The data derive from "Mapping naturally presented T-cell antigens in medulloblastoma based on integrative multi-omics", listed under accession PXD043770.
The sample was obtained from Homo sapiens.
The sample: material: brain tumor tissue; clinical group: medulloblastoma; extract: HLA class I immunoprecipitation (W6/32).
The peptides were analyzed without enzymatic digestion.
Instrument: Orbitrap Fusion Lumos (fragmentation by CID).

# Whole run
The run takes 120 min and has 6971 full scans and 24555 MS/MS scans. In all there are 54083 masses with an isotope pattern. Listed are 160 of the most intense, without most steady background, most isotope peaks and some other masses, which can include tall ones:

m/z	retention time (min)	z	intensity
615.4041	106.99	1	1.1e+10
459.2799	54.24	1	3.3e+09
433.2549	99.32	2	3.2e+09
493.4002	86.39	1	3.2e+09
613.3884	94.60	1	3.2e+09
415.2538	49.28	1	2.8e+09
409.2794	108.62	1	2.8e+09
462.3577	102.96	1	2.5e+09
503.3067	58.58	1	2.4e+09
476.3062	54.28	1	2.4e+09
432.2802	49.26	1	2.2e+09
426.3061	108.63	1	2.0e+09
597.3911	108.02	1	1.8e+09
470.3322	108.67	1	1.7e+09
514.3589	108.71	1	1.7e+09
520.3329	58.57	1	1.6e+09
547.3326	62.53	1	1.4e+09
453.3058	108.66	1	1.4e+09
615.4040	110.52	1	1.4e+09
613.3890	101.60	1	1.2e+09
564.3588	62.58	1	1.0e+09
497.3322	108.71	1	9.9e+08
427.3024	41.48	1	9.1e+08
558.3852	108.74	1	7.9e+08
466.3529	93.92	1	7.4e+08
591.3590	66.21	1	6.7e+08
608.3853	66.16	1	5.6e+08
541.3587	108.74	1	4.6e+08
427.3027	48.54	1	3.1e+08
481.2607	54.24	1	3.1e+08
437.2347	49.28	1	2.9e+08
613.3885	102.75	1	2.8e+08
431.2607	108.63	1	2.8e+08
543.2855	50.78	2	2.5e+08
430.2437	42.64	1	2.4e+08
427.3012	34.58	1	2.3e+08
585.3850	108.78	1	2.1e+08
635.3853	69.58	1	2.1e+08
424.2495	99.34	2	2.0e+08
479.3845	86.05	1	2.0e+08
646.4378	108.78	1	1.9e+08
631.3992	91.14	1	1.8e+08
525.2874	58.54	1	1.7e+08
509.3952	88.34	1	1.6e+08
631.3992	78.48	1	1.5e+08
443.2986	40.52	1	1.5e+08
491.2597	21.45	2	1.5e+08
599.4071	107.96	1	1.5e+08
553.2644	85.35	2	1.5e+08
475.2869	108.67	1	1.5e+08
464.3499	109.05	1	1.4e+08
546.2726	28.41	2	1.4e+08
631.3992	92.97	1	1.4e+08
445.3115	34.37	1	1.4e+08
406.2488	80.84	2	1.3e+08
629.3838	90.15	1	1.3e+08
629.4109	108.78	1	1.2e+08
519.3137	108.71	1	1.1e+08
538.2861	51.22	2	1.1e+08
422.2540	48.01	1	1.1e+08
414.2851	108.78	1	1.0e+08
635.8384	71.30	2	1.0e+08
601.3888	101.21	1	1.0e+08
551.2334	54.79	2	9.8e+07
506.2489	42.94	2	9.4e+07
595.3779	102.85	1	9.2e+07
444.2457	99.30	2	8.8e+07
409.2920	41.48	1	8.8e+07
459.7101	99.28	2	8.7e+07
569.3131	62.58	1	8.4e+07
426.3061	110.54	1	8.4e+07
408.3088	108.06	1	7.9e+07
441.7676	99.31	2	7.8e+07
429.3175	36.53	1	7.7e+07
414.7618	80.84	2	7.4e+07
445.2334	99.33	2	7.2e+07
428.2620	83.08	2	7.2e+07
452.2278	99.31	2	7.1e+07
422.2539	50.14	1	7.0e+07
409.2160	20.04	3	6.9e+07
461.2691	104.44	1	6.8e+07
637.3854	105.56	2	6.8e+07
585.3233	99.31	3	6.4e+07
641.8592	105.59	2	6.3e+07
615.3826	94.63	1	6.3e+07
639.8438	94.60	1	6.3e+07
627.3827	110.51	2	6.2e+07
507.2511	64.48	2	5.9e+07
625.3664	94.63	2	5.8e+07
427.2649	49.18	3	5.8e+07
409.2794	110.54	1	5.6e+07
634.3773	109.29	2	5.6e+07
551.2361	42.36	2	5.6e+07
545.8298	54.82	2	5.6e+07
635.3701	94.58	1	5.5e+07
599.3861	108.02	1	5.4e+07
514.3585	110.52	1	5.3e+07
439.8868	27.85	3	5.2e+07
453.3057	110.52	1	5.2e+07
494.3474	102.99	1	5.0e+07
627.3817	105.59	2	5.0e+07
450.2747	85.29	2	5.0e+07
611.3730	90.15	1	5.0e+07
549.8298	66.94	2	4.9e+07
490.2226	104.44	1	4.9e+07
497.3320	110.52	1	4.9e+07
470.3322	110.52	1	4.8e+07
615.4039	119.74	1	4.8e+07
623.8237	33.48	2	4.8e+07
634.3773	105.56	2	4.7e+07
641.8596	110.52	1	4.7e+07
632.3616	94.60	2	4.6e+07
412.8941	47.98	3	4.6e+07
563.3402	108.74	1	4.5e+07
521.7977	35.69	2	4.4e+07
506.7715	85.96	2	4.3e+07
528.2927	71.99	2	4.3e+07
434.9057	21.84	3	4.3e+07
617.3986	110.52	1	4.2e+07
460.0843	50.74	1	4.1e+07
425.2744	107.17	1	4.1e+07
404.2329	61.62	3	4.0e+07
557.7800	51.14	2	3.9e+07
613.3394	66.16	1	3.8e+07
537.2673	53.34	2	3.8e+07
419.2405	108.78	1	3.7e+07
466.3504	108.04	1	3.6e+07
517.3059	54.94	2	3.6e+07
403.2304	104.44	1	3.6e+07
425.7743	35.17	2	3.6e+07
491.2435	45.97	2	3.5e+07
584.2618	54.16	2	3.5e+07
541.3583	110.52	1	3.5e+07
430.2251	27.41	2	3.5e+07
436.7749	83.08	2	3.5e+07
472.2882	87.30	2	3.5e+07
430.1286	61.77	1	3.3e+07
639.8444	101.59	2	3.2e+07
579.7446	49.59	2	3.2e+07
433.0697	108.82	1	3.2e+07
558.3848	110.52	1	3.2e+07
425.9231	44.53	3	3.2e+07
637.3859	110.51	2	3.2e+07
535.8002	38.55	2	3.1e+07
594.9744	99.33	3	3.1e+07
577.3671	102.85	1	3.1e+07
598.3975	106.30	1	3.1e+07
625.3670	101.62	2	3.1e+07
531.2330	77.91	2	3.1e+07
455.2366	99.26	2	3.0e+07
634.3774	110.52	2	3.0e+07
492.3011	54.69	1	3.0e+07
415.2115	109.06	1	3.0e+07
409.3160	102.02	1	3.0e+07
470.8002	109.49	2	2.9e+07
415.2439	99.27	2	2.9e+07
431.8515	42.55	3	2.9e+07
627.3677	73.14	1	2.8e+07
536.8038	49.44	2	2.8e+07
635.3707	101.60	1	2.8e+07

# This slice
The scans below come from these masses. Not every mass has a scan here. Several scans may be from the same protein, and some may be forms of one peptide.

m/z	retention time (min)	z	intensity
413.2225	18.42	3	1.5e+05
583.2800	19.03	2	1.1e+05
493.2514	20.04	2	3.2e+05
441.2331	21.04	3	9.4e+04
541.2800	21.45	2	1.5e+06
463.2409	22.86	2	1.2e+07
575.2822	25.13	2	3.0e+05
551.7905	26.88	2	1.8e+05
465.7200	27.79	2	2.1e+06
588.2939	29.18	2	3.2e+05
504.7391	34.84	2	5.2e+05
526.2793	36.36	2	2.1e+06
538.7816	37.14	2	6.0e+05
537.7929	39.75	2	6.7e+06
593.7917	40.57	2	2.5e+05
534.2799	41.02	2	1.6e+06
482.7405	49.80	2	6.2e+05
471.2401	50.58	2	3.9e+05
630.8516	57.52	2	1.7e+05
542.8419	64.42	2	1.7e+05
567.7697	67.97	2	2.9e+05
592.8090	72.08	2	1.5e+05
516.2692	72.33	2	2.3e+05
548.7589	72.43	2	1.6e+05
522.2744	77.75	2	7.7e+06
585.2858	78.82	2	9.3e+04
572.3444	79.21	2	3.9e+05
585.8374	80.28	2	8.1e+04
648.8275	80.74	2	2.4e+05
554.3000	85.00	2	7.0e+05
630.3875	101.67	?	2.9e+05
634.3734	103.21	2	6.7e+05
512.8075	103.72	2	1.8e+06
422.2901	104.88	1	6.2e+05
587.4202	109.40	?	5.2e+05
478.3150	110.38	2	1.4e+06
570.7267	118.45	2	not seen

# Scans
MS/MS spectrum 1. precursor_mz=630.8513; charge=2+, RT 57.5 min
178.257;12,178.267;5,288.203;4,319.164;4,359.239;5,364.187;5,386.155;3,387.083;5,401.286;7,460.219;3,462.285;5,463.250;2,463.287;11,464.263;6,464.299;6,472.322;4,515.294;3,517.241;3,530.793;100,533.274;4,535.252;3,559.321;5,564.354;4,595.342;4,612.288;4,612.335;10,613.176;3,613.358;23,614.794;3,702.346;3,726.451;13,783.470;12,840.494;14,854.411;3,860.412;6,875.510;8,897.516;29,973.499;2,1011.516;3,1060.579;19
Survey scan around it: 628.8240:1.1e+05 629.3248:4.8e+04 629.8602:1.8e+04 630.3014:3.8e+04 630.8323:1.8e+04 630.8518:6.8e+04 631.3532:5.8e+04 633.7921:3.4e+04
Leading candidate: SIYGGGPEVILR 99%
Protein: Ubiquitin carboxyl-terminal hydrolase 33 (USP33, Q8TEY7)
Marked peaks: 288.20 y2, 364.19 b3, 401.29 y3, 460.22 b5-H2O, 517.24 b6-H2O, 530.79 y10++, 535.25 b6, 726.45 y6, 783.47 y7, 840.49 y8, 860.41 b9, 897.52 y9, 973.50 b10, 1060.58 y10

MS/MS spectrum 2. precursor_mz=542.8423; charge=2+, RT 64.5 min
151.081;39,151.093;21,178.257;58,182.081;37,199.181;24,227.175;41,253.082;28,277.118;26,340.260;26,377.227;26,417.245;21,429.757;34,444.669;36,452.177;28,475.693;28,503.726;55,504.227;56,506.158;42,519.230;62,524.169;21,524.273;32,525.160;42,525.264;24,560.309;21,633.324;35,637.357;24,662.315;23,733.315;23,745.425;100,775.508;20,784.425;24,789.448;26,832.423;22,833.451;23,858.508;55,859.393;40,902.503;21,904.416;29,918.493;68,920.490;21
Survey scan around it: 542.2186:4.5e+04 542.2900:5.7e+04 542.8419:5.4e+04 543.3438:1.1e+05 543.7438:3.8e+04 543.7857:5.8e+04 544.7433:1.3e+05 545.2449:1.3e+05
Leading candidate: LLLQPKIPY 90%
Protein: Protein angel homolog 2 (ANGEL2, Q5VTE6)
Marked peaks: 182.08 y1, 199.18 a2, 227.18 b2, 340.26 b3, 429.76 y7++, 745.43 y6, 858.51 y7

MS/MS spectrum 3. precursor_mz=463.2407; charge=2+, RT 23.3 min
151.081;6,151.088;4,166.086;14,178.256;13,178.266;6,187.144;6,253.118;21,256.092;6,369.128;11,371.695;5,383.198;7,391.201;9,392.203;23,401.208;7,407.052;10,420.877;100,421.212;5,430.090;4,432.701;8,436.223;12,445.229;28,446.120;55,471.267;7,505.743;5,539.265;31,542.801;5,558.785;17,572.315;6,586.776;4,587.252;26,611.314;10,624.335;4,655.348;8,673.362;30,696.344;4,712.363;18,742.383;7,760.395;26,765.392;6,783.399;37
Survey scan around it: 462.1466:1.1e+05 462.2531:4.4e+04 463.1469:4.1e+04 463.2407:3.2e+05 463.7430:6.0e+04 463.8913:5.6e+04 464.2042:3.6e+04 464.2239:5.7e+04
Leading candidate: AAATRTTSF 99%
Protein: BTB/POZ domain-containing adapter for CUL3-mediated RhoA degradation protein 3 (KCTD10, Q9H3F6)
Marked peaks: 166.09 y1, 253.12 y2, 371.70 b8-H2O++, 383.20 y7-H2O++, 392.20 y7++, 471.27 b5, 572.32 b6, 611.31 y5, 655.35 b7-H2O, 673.36 b7, 712.36 y6, 742.38 b8-H2O, 760.40 b8, 765.39 y7-H2O, 783.40 y7

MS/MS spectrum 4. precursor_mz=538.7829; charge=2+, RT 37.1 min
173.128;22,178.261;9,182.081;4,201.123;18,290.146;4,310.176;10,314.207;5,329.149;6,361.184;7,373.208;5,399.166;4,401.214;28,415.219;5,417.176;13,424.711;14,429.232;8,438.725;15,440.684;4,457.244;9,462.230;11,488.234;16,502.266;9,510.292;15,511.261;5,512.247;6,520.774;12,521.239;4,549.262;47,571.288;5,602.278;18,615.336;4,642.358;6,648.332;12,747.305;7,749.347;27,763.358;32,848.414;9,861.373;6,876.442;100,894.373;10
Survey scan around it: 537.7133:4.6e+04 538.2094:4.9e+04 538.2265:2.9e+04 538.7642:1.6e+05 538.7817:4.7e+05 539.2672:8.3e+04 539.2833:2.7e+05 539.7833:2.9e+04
Leading candidate: TVIDVSTADR 99%
Protein: Gem-associated protein 4 (GEMIN4, P57678)
Marked peaks: 173.13 a2, 201.12 b2, 290.15 y2, 314.21 b3, 361.18 y3, 415.22 internal IDVS, 429.23 b4, 438.73 y8++, 462.23 y4, 510.29 b5-H2O, 549.26 y5, 615.34 b6, 648.33 y6, 763.36 y7, 876.44 y8

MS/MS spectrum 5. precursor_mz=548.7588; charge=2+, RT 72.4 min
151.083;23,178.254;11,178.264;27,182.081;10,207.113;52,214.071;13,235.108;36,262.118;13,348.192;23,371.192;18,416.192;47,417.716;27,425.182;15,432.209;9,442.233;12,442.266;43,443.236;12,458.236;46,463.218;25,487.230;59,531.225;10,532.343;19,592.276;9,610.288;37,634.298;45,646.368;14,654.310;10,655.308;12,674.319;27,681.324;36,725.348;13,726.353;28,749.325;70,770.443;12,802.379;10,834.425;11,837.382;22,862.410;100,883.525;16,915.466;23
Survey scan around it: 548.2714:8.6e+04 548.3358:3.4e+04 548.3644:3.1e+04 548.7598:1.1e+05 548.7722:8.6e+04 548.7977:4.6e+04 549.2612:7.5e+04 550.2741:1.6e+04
Leading candidate: SFLDFAPHY 99%
Protein: 1-phosphatidylinositol 3-phosphate 5-kinase (PIKFYVE, Q9Y2I7)
Marked peaks: 182.08 y1, 207.11 a2, 235.11 b2, 348.19 b3, 416.19 y3, 463.22 b4, 487.23 y4, 592.28 b5-H2O, 610.29 b5, 634.30 y5, 681.32 b6, 749.33 y6, 862.41 y7
Likely interfering peptide: QEIPGEFIY [z=2] - 371.19 b3, 442.23 y3, 654.31 b6, 725.35 y6

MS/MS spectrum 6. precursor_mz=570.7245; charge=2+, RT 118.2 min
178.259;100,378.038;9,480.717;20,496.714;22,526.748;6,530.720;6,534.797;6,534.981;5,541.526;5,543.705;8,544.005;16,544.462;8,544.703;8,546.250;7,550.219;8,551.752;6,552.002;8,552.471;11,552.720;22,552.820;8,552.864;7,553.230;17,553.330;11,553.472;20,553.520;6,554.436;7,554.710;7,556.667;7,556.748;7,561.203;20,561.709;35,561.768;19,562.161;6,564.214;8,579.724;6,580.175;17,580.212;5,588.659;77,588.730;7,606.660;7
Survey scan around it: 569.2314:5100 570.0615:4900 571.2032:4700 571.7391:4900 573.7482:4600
Leading candidate: no reliable match

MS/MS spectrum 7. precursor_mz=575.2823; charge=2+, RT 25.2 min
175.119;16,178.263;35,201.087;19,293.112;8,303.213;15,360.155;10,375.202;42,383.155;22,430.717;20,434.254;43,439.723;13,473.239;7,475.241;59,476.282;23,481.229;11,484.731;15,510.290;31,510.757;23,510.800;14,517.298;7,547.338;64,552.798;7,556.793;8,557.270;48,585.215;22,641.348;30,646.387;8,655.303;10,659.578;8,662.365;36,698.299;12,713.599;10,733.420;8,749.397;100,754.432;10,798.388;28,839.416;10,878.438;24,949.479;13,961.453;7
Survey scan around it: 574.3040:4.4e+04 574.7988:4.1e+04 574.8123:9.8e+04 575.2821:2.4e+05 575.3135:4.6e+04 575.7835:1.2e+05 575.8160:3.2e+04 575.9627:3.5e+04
Leading candidate: EAAESDIMKR 99%
Protein: Sodium/potassium-transporting ATPase subunit alpha-2 (ATP1A2, P50993) (or a close relative)
Marked peaks: 175.12 y1, 201.09 b2, 303.21 y2, 375.20 y6++, 383.16 b4-H2O, 430.72 y7-H2O++, 434.25 y3, 439.72 y7++, 475.24 y8++, 510.76 y9++, 547.34 y4, 585.22 b6-H2O, 662.37 y5, 698.30 b7-H2O, 749.40 y6, 878.44 y7, 949.48 y8

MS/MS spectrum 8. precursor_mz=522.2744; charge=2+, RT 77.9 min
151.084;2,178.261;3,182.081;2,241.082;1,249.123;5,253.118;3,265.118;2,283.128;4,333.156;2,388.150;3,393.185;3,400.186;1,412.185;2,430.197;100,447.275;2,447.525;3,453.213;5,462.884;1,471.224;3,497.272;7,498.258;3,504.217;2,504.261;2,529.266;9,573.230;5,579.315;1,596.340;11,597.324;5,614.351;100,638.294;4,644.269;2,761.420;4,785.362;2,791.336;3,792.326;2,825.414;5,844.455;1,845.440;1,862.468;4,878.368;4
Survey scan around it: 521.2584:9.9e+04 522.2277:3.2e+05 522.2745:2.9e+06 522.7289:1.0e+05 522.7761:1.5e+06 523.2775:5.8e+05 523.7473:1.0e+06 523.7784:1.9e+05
Leading candidate: SISNLVFTY 99%
Protein: Transcription factor SOX-4 (SOX4, Q06945)
Marked peaks: 182.08 y1, 249.12 internal FT, 265.12 y2-H2O, 283.13 y2, 412.19 y3-H2O, 430.20 y3, 497.27 b5-H2O, 498.26 b5-NH3, 529.27 y4, 596.34 b6-H2O, 597.32 b6-NH3, 614.35 b6, 761.42 b7, 825.41 y7-H2O, 844.46 b8-H2O, 845.44 b8-NH3, 862.47 b8

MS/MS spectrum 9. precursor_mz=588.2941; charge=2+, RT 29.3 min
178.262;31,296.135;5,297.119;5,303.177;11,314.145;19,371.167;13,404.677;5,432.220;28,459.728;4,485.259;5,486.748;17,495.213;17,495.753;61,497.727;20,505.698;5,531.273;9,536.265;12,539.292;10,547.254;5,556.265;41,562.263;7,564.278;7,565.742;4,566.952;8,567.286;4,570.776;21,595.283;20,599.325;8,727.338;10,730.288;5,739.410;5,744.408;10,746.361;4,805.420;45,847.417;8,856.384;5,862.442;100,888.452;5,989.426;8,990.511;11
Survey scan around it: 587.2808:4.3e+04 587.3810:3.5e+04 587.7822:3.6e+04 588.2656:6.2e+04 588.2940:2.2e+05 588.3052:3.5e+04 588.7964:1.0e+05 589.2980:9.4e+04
Leading candidate: NAQGPLYEQR 99%
Protein: Ubiquitin-associated protein 2-like (UBAP2L, Q14157)
Marked peaks: 296.14 b3-H2O, 297.12 b3-NH3, 303.18 y2, 314.15 b3, 371.17 b4, 432.22 y3, 486.75 y8-H2O++, 495.75 y8++, 531.27 y9++, 564.28 b6-NH3, 595.28 y4, 727.34 b7-NH3, 805.42 y6, 856.38 b8-NH3, 862.44 y7

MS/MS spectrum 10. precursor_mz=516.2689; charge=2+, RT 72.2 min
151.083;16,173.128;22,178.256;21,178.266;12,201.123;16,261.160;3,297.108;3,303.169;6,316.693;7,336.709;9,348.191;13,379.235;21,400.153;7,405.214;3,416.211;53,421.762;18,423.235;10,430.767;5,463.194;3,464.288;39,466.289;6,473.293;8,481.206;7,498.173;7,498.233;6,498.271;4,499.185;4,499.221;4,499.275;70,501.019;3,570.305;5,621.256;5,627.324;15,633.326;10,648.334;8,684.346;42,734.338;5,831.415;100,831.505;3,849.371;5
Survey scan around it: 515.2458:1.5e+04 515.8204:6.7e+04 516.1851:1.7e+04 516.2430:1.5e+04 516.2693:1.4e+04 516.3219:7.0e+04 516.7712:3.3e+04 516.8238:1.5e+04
Leading candidate: TVFGEVPHF-[-0.9840] 98%
Protein: PR domain zinc finger protein 14 (PRDM14, Q9GZV8)
Marked peaks: 173.13 a2, 201.12 b2, 348.19 b3, 405.21 b4, 416.21 y7++, 627.32 y5, 633.33 b6, 684.35 y6, 831.42 y7

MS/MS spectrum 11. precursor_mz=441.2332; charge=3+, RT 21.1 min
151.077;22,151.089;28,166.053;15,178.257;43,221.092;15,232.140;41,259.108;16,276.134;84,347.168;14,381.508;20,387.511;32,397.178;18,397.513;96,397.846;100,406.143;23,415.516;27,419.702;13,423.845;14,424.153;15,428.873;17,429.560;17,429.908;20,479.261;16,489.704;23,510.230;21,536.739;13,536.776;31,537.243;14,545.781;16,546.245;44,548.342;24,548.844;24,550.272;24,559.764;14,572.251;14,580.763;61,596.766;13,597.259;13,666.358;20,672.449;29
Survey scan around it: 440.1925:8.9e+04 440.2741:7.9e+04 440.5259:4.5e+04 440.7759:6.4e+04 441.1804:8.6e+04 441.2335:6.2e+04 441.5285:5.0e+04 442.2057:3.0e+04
Leading candidate: EVIRGEKYDGR 75% or something unlisted 25%
Protein: Serine/threonine-protein kinase BRSK2 (BRSK2, Q8IWQ3), if the peptide is right
Marked peaks: 232.14 y2, 347.17 y3, 479.26 b8-H2O++, 510.23 y4, 536.78 b9-H2O++, 545.78 b9++, 666.36 b6-H2O

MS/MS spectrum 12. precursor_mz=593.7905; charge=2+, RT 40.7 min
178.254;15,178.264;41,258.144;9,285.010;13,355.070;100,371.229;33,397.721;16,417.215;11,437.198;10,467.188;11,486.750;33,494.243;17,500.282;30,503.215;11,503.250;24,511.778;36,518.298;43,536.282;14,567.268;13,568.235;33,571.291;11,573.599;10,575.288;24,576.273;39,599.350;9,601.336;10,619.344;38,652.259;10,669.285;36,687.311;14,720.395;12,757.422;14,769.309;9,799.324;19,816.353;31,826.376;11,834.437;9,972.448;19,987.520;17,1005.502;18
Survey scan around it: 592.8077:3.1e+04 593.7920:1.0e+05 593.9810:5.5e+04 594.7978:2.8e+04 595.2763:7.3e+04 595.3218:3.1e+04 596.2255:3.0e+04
Leading candidate: KEIFTTNNGY 99%
Protein: Intraflagellar transport protein 52 homolog (IFT52, Q9Y366)
Marked peaks: 258.14 b2, 371.23 b3, 467.19 y4, 494.24 b9-H2O++, 500.28 b4-H2O, 503.25 b9++, 518.30 b4, 568.24 y5, 601.34 b5-H2O, 619.34 b5, 652.26 y6-NH3, 669.29 y6, 720.40 b6, 799.32 y7-NH3, 816.35 y7, 834.44 b7, 1005.50 b9

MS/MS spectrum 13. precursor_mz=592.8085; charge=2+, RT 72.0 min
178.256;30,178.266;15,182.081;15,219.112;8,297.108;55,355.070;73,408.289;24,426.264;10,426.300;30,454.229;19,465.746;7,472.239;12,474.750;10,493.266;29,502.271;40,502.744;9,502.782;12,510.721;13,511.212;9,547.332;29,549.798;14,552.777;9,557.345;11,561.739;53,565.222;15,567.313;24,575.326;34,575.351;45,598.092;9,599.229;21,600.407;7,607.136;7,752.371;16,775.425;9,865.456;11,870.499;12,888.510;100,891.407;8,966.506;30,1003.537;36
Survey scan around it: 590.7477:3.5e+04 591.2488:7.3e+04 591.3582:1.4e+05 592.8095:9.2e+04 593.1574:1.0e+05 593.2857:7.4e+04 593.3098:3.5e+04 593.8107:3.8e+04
Leading candidate: FATLRWIDY 99%
Protein: Lysine-specific demethylase 4B (KDM4B, O94953)
Marked peaks: 182.08 y1, 219.11 b2, 297.11 y2, 474.75 y7-H2O++, 493.27 b8-H2O++, 502.27 b8++, 752.37 y5, 775.43 b6, 865.46 y6, 870.50 b7-H2O, 888.51 b7, 966.51 y7, 1003.54 b8

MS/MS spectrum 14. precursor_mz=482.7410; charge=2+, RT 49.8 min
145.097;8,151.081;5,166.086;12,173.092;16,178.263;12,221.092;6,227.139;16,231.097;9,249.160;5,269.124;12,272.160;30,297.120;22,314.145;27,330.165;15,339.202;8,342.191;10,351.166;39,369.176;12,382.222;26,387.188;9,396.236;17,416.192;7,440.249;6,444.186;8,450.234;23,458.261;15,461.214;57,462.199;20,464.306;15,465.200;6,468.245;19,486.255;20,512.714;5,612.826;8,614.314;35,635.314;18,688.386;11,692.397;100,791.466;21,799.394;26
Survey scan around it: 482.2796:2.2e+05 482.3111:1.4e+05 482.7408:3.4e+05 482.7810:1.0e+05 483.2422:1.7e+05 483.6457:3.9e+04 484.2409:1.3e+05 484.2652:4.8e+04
Leading candidate: TEVGVQGGAF 99%
Protein: EH domain-containing protein 2 (EHD2, Q9NZN4)
Marked peaks: 166.09 y1, 231.10 b2, 314.15 internal QGGA, 330.17 b3, 351.17 y4, 369.18 b4-H2O, 387.19 b4, 458.26 a5, 462.20 y5-NH3, 468.25 b5-H2O, 486.26 b5, 614.31 b6, 635.31 y7, 799.39 b9

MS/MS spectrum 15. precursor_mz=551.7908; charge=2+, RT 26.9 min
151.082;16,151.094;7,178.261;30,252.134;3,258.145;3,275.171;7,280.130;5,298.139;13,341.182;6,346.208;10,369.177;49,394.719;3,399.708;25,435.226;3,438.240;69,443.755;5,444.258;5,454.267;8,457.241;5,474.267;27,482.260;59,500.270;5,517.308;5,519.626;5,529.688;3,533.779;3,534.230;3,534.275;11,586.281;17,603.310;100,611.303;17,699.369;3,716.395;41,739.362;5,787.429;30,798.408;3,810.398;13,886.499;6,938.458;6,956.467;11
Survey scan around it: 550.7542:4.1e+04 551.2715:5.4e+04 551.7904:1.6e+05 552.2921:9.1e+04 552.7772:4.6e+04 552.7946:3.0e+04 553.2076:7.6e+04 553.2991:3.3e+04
Leading candidate: ESVALEQAQK 99%
Protein: Caveolae-associated protein 2 (CAVIN2, O95810)
Marked peaks: 258.15 y2-NH3, 275.17 y2, 298.14 b3-H2O, 346.21 y3, 369.18 b4-H2O, 443.76 y8++, 444.26 y8++ isotope, 457.24 y4-NH3, 474.27 y4, 482.26 b5-H2O, 500.27 b5, 586.28 y5-NH3, 603.31 y5, 611.30 b6-H2O, 699.37 y6-NH3, 716.40 y6, 739.36 b7-H2O, 787.43 y7, 810.40 b8-H2O, 886.50 y8, 938.46 b9-H2O, 956.47 b9

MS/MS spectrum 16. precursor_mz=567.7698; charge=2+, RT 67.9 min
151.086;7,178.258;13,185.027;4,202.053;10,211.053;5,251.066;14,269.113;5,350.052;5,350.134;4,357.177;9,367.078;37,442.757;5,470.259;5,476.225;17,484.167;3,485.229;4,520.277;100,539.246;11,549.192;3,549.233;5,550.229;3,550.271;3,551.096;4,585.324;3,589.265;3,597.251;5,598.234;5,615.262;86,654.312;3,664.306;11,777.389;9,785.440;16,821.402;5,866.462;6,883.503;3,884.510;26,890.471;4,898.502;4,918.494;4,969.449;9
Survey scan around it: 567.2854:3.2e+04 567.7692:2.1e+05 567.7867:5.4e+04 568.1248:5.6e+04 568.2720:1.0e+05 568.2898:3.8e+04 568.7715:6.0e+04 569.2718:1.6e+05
Leading candidate: EENEIPASVF 60% or something unlisted 40%
Protein: Caveolae-associated protein 2 (CAVIN2, O95810), if the peptide is right
Marked peaks: 357.18 internal NEI, 484.17 b4-H2O, 520.28 y5, 597.25 b5-H2O, 598.23 b5-NH3, 615.26 b5, 969.45 b9

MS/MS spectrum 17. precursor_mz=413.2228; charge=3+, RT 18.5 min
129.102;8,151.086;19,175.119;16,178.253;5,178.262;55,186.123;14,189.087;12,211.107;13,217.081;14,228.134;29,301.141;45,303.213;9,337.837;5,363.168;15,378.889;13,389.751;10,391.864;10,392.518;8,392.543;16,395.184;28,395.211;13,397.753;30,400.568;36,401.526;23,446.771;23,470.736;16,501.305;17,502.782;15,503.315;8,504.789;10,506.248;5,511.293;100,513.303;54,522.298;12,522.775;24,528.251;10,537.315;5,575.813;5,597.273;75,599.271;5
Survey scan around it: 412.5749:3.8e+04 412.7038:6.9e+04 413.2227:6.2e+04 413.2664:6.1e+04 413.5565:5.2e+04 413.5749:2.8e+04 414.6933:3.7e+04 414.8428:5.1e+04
Leading candidate: SENELKKAYR 99%
Protein: DnaJ homolog subfamily A member 2 (DNAJA2, O60884)
Marked peaks: 175.12 y1, 189.09 a2, 217.08 b2, 389.75 y6++, 502.78 y8-NH3++, 511.29 y8++, 537.32 y4, 575.81 y9++

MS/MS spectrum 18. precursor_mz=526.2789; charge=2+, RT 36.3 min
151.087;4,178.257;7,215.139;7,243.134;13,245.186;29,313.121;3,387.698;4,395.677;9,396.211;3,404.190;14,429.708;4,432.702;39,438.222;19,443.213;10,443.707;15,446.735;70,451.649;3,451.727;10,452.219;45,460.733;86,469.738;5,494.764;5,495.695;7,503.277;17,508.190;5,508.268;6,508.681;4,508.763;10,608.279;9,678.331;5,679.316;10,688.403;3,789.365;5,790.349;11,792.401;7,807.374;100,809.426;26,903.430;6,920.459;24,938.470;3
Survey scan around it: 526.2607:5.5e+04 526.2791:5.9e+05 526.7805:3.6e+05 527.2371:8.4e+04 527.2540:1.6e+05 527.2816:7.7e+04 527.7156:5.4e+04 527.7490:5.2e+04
Leading candidate: LENNHAQLL 99%
Protein: Caveolae-associated protein 2 (CAVIN2, O95810)
Marked peaks: 215.14 a2, 243.13 b2, 245.19 y2, 395.68 b7-NH3++, 404.19 b7++, 451.73 b8-H2O++, 452.22 b8-NH3++, 460.73 b8++, 469.74 y8++, 608.28 b5, 679.32 b6, 789.37 b7-H2O, 790.35 b7-NH3, 792.40 y7-NH3, 807.37 b7, 809.43 y7, 903.43 b8-NH3, 920.46 b8, 938.47 y8

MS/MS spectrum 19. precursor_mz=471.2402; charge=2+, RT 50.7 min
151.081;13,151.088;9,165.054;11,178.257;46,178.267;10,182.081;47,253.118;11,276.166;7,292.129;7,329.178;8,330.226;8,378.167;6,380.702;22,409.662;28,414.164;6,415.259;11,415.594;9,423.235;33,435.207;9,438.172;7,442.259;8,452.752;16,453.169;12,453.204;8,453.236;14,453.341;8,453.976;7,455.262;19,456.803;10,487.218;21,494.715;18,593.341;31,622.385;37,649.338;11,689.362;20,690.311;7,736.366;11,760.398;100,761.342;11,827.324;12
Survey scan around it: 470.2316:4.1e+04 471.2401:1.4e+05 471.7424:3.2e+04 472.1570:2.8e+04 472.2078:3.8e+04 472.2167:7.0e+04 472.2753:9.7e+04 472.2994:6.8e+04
Leading candidate: AGALAAYAAY 55% or QVAGVYAAY 15% or something unlisted 30%
More than one peptide fits the precursor and some of the fragments.
Marked peaks, taking the likeliest candidate: 182.08 y1, 253.12 y2, 455.26 b6, 487.22 y4, 689.36 b8, 760.40 b9

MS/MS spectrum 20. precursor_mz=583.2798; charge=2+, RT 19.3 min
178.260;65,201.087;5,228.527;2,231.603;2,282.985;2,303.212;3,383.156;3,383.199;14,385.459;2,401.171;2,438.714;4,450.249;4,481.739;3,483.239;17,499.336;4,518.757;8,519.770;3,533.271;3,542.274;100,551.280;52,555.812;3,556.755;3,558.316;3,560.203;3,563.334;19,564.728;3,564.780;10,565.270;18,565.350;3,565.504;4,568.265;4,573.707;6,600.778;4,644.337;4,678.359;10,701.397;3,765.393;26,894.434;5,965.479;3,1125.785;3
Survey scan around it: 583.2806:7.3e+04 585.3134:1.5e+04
Relative to scan 7, this peptide measures about 16.00 Da heavier. The peaks in common include that scan's b2 and y2. Shifted by that mass, divided by the ion's charge: that scan's y3 to 450.25, y4 to 563.33, y5 to 678.36, y6 to 765.39, y6++ to 383.20.
Leading candidate: EAAESDIM[+15.9949]KR 99%
Protein: Sodium/potassium-transporting ATPase subunit alpha-2 (ATP1A2, P50993) (or a close relative)
Marked peaks: 201.09 b2, 303.21 y2, 383.16 b4-H2O, 383.20 y6++, 438.71 y7-H2O++, 450.25 y3, 483.24 y8++, 499.34 y4-CH4SO, 518.76 y9++, 551.28 p-CH4SO++, 563.33 y4, 678.36 y5, 701.40 y6-CH4SO, 765.39 y6, 894.43 y7, 965.48 y8

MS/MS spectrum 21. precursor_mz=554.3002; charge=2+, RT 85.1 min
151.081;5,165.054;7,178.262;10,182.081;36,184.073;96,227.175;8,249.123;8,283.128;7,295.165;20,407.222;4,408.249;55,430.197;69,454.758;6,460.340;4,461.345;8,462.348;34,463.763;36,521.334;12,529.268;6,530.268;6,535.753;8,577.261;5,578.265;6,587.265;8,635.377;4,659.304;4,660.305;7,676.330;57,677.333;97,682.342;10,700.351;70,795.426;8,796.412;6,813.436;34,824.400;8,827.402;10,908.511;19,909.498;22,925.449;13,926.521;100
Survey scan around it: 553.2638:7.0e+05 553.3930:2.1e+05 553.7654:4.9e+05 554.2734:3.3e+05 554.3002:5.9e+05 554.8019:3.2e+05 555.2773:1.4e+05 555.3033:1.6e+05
Leading candidate: EETLNILLY 75% or EETLNILIY 25%
Leucine and isoleucine cannot be told apart here.
Protein: BTB/POZ domain-containing adapter for CUL3-mediated RhoA degradation protein 3 (KCTD10, Q9H3F6) (or a close relative)
Marked peaks, taking the likeliest candidate: 182.08 y1, 227.18 internal IL, 295.17 y2, 408.25 y3, 521.33 y4, 587.27 b5, 635.38 y5, 682.34 b6-H2O, 700.35 b6, 795.43 b7-H2O, 796.41 b7-NH3, 813.44 b7, 908.51 b8-H2O, 909.50 b8-NH3, 926.52 b8
Likely interfering peptide: NFSDLVFTY [z=2] - 283.13 y2, 430.20 y3, 529.27 y4, 577.26 b5, 676.33 b6

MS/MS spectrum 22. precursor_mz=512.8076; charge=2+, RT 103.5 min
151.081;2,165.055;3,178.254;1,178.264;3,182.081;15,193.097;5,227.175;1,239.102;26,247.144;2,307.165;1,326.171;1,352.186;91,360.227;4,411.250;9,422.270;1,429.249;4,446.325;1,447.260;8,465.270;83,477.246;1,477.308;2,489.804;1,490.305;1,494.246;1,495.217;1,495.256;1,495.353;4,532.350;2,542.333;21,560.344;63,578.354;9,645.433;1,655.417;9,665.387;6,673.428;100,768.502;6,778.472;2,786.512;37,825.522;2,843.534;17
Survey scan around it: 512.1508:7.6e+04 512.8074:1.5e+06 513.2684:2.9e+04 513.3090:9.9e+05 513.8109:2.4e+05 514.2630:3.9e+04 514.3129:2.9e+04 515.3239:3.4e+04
Leading candidate: FVLSLILGY 99%
Protein: Sodium/potassium-transporting ATPase subunit alpha-2 (ATP1A2, P50993)
Marked peaks: 182.08 y1, 227.18 internal LI, 239.10 y2, 247.14 b2, 352.19 y3, 360.23 b3, 429.25 b4-H2O, 447.26 b4, 465.27 y4, 532.35 a5, 542.33 b5-H2O, 560.34 b5, 578.35 y5, 645.43 a6, 655.42 b6-H2O, 665.39 y6, 673.43 b6, 768.50 b7-H2O, 778.47 y7, 786.51 b7, 825.52 b8-H2O, 843.53 b8

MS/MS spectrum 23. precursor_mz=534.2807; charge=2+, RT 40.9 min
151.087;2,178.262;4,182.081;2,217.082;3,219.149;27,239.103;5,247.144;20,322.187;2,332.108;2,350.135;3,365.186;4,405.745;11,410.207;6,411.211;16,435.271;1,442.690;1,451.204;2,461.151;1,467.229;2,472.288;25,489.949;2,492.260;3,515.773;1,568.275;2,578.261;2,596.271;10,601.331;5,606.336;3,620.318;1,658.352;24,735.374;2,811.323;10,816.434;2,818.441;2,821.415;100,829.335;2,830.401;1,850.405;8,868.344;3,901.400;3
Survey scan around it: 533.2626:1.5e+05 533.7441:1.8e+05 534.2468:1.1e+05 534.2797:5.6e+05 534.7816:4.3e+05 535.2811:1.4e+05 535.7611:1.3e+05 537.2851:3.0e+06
Leading candidate: FVYGEPVTR 99%
Protein: Sterol regulatory element-binding protein 1 (SREBF1, P36956)
Marked peaks: 219.15 a2, 247.14 b2, 350.14 internal YGE, 410.21 b3, 411.21 y7++, 467.23 b4, 472.29 y4, 568.28 a5, 578.26 b5-H2O, 596.27 b5, 601.33 y5, 658.35 y6, 821.42 y7

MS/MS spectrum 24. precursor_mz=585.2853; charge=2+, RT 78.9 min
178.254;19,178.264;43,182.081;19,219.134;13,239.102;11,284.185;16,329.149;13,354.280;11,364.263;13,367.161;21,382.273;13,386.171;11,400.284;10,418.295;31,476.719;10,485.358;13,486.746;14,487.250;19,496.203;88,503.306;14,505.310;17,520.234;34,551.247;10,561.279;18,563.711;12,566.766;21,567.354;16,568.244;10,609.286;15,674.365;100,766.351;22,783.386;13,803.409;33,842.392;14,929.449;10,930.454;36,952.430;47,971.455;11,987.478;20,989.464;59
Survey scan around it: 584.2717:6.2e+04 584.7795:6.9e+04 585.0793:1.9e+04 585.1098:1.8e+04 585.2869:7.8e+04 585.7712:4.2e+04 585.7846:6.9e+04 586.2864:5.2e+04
Leading candidate: WFQVIEANY 99%
Protein: High affinity cAMP-specific and IBMX-insensitive 3',5'-cyclic phosphodiesterase 8B (PDE8B, O95263)
Marked peaks: 182.08 y1, 367.16 y3, 496.20 y4, 561.28 b4, 609.29 y5, 674.37 b5, 803.41 b6, 971.46 b8-NH3

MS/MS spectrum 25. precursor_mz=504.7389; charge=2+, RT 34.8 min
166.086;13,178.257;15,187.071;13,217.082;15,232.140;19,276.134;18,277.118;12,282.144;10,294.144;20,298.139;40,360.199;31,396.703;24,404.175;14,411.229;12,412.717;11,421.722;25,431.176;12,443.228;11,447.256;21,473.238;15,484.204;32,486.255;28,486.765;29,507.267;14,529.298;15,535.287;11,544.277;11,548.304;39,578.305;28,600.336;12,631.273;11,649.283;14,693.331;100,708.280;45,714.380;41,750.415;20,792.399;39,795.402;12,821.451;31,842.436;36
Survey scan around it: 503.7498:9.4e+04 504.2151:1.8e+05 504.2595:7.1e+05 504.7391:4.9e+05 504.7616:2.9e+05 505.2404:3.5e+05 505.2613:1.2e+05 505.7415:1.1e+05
Leading candidate: DTVDAFQGR 99%
Protein: Probable helicase senataxin (SETX, Q7Z333)
Marked peaks: 217.08 b2, 232.14 y2, 276.13 internal FQ, 298.14 b3-H2O, 360.20 y3, 396.70 y7++, 431.18 b4, 484.20 b5-H2O, 507.27 y4, 578.31 y5, 631.27 b6-H2O, 649.28 b6, 693.33 y6, 792.40 y7
Likely interfering peptide: GEASKLQQF [z=2] - 166.09 y1, 187.07 b2, 294.14 y2, 473.24 b5, 535.29 y4, 714.38 b7, 750.42 y6, 821.45 y7, 842.44 b8

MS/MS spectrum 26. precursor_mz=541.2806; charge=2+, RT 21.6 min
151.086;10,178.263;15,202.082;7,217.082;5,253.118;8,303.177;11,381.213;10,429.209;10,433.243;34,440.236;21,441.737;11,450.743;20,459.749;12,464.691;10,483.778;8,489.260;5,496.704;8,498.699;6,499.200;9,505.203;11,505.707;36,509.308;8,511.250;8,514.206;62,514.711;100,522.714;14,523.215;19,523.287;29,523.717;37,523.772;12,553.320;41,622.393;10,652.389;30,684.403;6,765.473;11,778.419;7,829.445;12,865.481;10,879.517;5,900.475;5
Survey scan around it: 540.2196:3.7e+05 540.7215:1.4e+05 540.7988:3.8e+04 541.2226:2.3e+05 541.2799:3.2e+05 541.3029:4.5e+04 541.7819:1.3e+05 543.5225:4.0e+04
Against scan 17, the neutral mass is about 156.10 Da lighter. Shared peaks include scan 17's b2. Shifted by that mass, divided by the ion's charge: that scan's y4 to 381.21 (y3 here), y8++ to 433.24 (y7++ here).
Leading candidate: SENELKKAY 99%
Protein: DnaJ homolog subfamily A member 2 (DNAJA2, O60884)
Marked peaks: 217.08 b2, 253.12 y2, 381.21 y3, 433.24 y7++, 441.74 b8-H2O++, 450.74 b8++, 509.31 y4, 622.39 y5, 829.45 b7, 865.48 y7, 900.48 b8

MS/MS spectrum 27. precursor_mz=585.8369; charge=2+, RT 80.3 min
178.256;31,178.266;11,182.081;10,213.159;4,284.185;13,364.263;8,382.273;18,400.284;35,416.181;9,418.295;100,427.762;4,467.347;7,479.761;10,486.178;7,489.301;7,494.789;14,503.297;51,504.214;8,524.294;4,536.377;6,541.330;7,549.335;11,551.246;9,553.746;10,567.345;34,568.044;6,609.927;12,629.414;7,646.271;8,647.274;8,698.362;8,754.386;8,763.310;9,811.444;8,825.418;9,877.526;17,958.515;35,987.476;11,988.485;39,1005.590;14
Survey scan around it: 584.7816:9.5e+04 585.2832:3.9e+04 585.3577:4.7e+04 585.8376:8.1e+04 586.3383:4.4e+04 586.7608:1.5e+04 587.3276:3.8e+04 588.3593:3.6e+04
Leading candidate: VLFLRTFQF 99%
Protein: Gem-associated protein 4 (GEMIN4, P57678)
Marked peaks: 213.16 b2, 479.76 y7++, 494.79 b8-NH3++, 503.30 b8++, 629.41 b5, 698.36 y5, 811.44 y6, 877.53 b7, 958.52 y7, 1005.59 b8

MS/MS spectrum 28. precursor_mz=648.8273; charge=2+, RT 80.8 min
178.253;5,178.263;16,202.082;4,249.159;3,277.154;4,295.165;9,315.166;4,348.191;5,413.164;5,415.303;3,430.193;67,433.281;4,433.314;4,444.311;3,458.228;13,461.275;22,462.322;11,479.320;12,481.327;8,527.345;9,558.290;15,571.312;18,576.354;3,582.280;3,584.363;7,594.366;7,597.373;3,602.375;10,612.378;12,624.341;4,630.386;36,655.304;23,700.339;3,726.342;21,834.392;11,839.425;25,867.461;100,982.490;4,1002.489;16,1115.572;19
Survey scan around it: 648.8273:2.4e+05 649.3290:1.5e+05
Leading candidate: SNLDPGAALYLY 99%
Protein: BarH-like 1 homeobox protein (BARHL1, Q9BZE3)
Marked peaks: 202.08 b2, 277.15 y2-H2O, 295.17 y2, 315.17 b3, 348.19 internal ALY, 413.16 b4-NH3, 430.19 b4, 458.23 y3, 461.28 internal ALYL, 571.31 y4, 655.30 b7, 726.34 b8, 839.43 b9, 867.46 y8, 982.49 y9, 1002.49 b10, 1115.57 b11

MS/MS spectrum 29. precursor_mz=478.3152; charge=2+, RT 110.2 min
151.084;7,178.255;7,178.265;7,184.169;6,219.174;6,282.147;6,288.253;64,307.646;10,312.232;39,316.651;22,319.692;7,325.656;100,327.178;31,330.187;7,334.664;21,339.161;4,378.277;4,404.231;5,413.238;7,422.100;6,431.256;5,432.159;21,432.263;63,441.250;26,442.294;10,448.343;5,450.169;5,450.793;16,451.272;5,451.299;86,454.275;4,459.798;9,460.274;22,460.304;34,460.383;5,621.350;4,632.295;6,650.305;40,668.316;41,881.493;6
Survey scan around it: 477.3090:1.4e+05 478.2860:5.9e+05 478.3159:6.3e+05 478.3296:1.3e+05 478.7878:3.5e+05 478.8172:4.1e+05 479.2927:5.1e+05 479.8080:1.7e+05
Leading candidate: none found

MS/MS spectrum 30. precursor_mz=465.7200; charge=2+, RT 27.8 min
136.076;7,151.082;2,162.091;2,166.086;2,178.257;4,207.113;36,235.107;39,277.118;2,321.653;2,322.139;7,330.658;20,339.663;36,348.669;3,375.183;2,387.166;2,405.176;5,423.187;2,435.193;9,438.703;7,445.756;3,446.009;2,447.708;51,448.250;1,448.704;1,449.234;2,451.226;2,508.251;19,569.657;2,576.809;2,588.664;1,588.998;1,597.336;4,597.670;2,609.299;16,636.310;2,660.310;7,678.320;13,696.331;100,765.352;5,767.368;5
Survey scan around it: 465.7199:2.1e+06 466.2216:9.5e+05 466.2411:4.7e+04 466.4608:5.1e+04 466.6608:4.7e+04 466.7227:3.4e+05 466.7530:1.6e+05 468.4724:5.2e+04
Leading candidate: YASTGREF 99%
Protein: Exocyst complex component 4 (EXOC4, Q96A65)
Marked peaks: 136.08 immonium Y, 166.09 y1, 207.11 a2, 235.11 b2, 277.12 y2-H2O, 322.14 b3, 339.66 y6-H2O++, 348.67 y6++, 375.18 y7-H2O++, 405.18 b4-H2O, 423.19 b4, 451.23 y3, 508.25 y4, 609.30 y5, 636.31 b6, 678.32 y6-H2O, 696.33 y6, 765.35 b7, 767.37 y7

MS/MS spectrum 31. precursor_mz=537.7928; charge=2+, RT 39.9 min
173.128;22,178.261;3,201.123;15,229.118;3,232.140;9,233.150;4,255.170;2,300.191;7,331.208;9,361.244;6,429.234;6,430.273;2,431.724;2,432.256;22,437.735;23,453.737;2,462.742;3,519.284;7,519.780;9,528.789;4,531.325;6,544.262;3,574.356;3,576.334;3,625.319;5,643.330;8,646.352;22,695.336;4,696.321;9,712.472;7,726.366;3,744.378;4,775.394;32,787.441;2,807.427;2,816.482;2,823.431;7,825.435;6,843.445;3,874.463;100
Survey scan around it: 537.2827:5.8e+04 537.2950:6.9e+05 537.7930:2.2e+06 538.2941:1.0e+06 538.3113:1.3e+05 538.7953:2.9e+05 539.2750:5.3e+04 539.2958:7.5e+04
Leading candidate: TVVEDVTVGR 99%
Protein: Zinc finger FYVE domain-containing protein 21 (ZFYVE21, Q9BQ24)
Marked peaks: 173.13 a2, 201.12 b2, 229.12 internal VE, 232.14 y2, 300.19 b3, 331.21 y3, 429.23 b4, 432.26 y4, 437.74 y8++, 528.79 p-H2O++, 531.33 y5, 544.26 b5, 625.32 b6-H2O, 643.33 b6, 646.35 y6, 726.37 b7-H2O, 744.38 b7, 775.39 y7, 825.44 b8-H2O, 843.45 b8, 874.46 y8

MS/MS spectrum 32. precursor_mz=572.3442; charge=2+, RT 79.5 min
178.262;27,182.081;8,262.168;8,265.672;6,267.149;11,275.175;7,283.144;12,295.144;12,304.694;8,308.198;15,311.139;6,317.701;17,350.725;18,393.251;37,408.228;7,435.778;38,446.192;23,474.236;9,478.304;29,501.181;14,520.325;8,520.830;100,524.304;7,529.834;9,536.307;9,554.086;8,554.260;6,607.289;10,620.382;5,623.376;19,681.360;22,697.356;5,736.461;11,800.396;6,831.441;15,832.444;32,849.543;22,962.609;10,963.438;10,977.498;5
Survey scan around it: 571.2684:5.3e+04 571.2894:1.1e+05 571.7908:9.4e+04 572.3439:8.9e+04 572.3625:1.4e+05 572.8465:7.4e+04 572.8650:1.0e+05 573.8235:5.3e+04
Leading candidate: FFLIVKTLY 99%
Protein: DNA mismatch repair protein Msh3 (MSH3, P20585)
Marked peaks: 182.08 y1, 267.15 a2, 295.14 b2, 408.23 b3, 524.30 y4, 620.38 b5, 623.38 y5, 736.46 y6, 849.54 y7, 962.61 b8

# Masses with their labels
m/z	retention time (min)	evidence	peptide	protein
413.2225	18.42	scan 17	SENELKKAYR	DNAJA2
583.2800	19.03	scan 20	EAAESDIM[+15.9949]KR	ATP1A2 (or a close relative)
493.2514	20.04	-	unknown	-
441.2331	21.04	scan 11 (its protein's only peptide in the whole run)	EVIRGEKYDGR (uncertain)	BRSK2, if the peptide is right (rests on one peptide)
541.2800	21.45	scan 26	SENELKKAY	DNAJA2
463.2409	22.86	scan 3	AAATRTTSF	KCTD10
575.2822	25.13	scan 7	EAAESDIMKR	ATP1A2 (or a close relative)
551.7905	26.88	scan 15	ESVALEQAQK	CAVIN2
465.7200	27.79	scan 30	YASTGREF	EXOC4
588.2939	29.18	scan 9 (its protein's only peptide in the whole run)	NAQGPLYEQR	UBAP2L (rests on one peptide)
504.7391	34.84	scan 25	DTVDAFQGR	SETX
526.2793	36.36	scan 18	LENNHAQLL	CAVIN2
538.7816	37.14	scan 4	TVIDVSTADR	GEMIN4
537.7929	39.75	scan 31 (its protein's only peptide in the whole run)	TVVEDVTVGR	ZFYVE21 (rests on one peptide)
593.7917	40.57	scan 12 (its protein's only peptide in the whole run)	KEIFTTNNGY	IFT52 (rests on one peptide)
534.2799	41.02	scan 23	FVYGEPVTR	SREBF1
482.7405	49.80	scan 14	TEVGVQGGAF	EHD2
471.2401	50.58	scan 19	AGALAAYAAY (uncertain)	-
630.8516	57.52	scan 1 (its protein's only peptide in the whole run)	SIYGGGPEVILR	USP33 (rests on one peptide)
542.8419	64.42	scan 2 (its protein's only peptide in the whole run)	LLLQPKIPY	ANGEL2 (rests on one peptide)
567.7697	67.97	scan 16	EENEIPASVF (uncertain)	CAVIN2, if the peptide is right
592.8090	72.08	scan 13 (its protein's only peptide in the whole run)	FATLRWIDY	KDM4B (rests on one peptide)
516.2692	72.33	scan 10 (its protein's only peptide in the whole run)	TVFGEVPHF-[-0.9840]	PRDM14 (rests on one peptide)
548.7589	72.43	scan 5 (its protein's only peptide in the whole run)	SFLDFAPHY	PIKFYVE (rests on one peptide)
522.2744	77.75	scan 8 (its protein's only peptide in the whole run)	SISNLVFTY	SOX4 (rests on one peptide)
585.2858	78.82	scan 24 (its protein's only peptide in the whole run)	WFQVIEANY	PDE8B (rests on one peptide)
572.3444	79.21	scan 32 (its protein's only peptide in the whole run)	FFLIVKTLY	MSH3 (rests on one peptide)
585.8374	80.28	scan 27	VLFLRTFQF	GEMIN4
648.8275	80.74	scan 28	SNLDPGAALYLY	BARHL1
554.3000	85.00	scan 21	EETLNILLY (I or L uncertain)	KCTD10 (or a close relative)
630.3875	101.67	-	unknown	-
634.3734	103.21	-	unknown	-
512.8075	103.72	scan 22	FVLSLILGY	ATP1A2
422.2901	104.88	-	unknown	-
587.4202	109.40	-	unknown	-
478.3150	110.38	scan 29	unknown	-
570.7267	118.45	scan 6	unknown	-

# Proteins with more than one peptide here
- Scans 3 and 21: 2 peptides of BTB/POZ domain-containing adapter for CUL3-mediated RhoA degradation protein 3 (KCTD10, Q9H3F6). These scans cover residues 16-24 and 251-259 of its 313 residues. 1 of the peptides could also come from a close relative.
- Scans 4 and 27: 2 peptides of Gem-associated protein 4 (GEMIN4, P57678). These scans cover residues 460-469 and 913-921 of its 1058 residues.
- Scans 7, 20 and 22: 2 peptides of Sodium/potassium-transporting ATPase subunit alpha-2 (ATP1A2, P50993). These scans cover residues 305-313 and 822-831 of its 1020 residues. 1 of the peptides could also come from a close relative.
- Scans 15 and 18: 2 peptides of Caveolae-associated protein 2 (CAVIN2, O95810). These scans cover residues 142-150 and 383-392 of its 425 residues. Scan 16 may belong here too.
- Scans 17 and 26: 2 peptides of DnaJ homolog subfamily A member 2 (DNAJA2, O60884). These scans cover residues 20-29 of its 412 residues.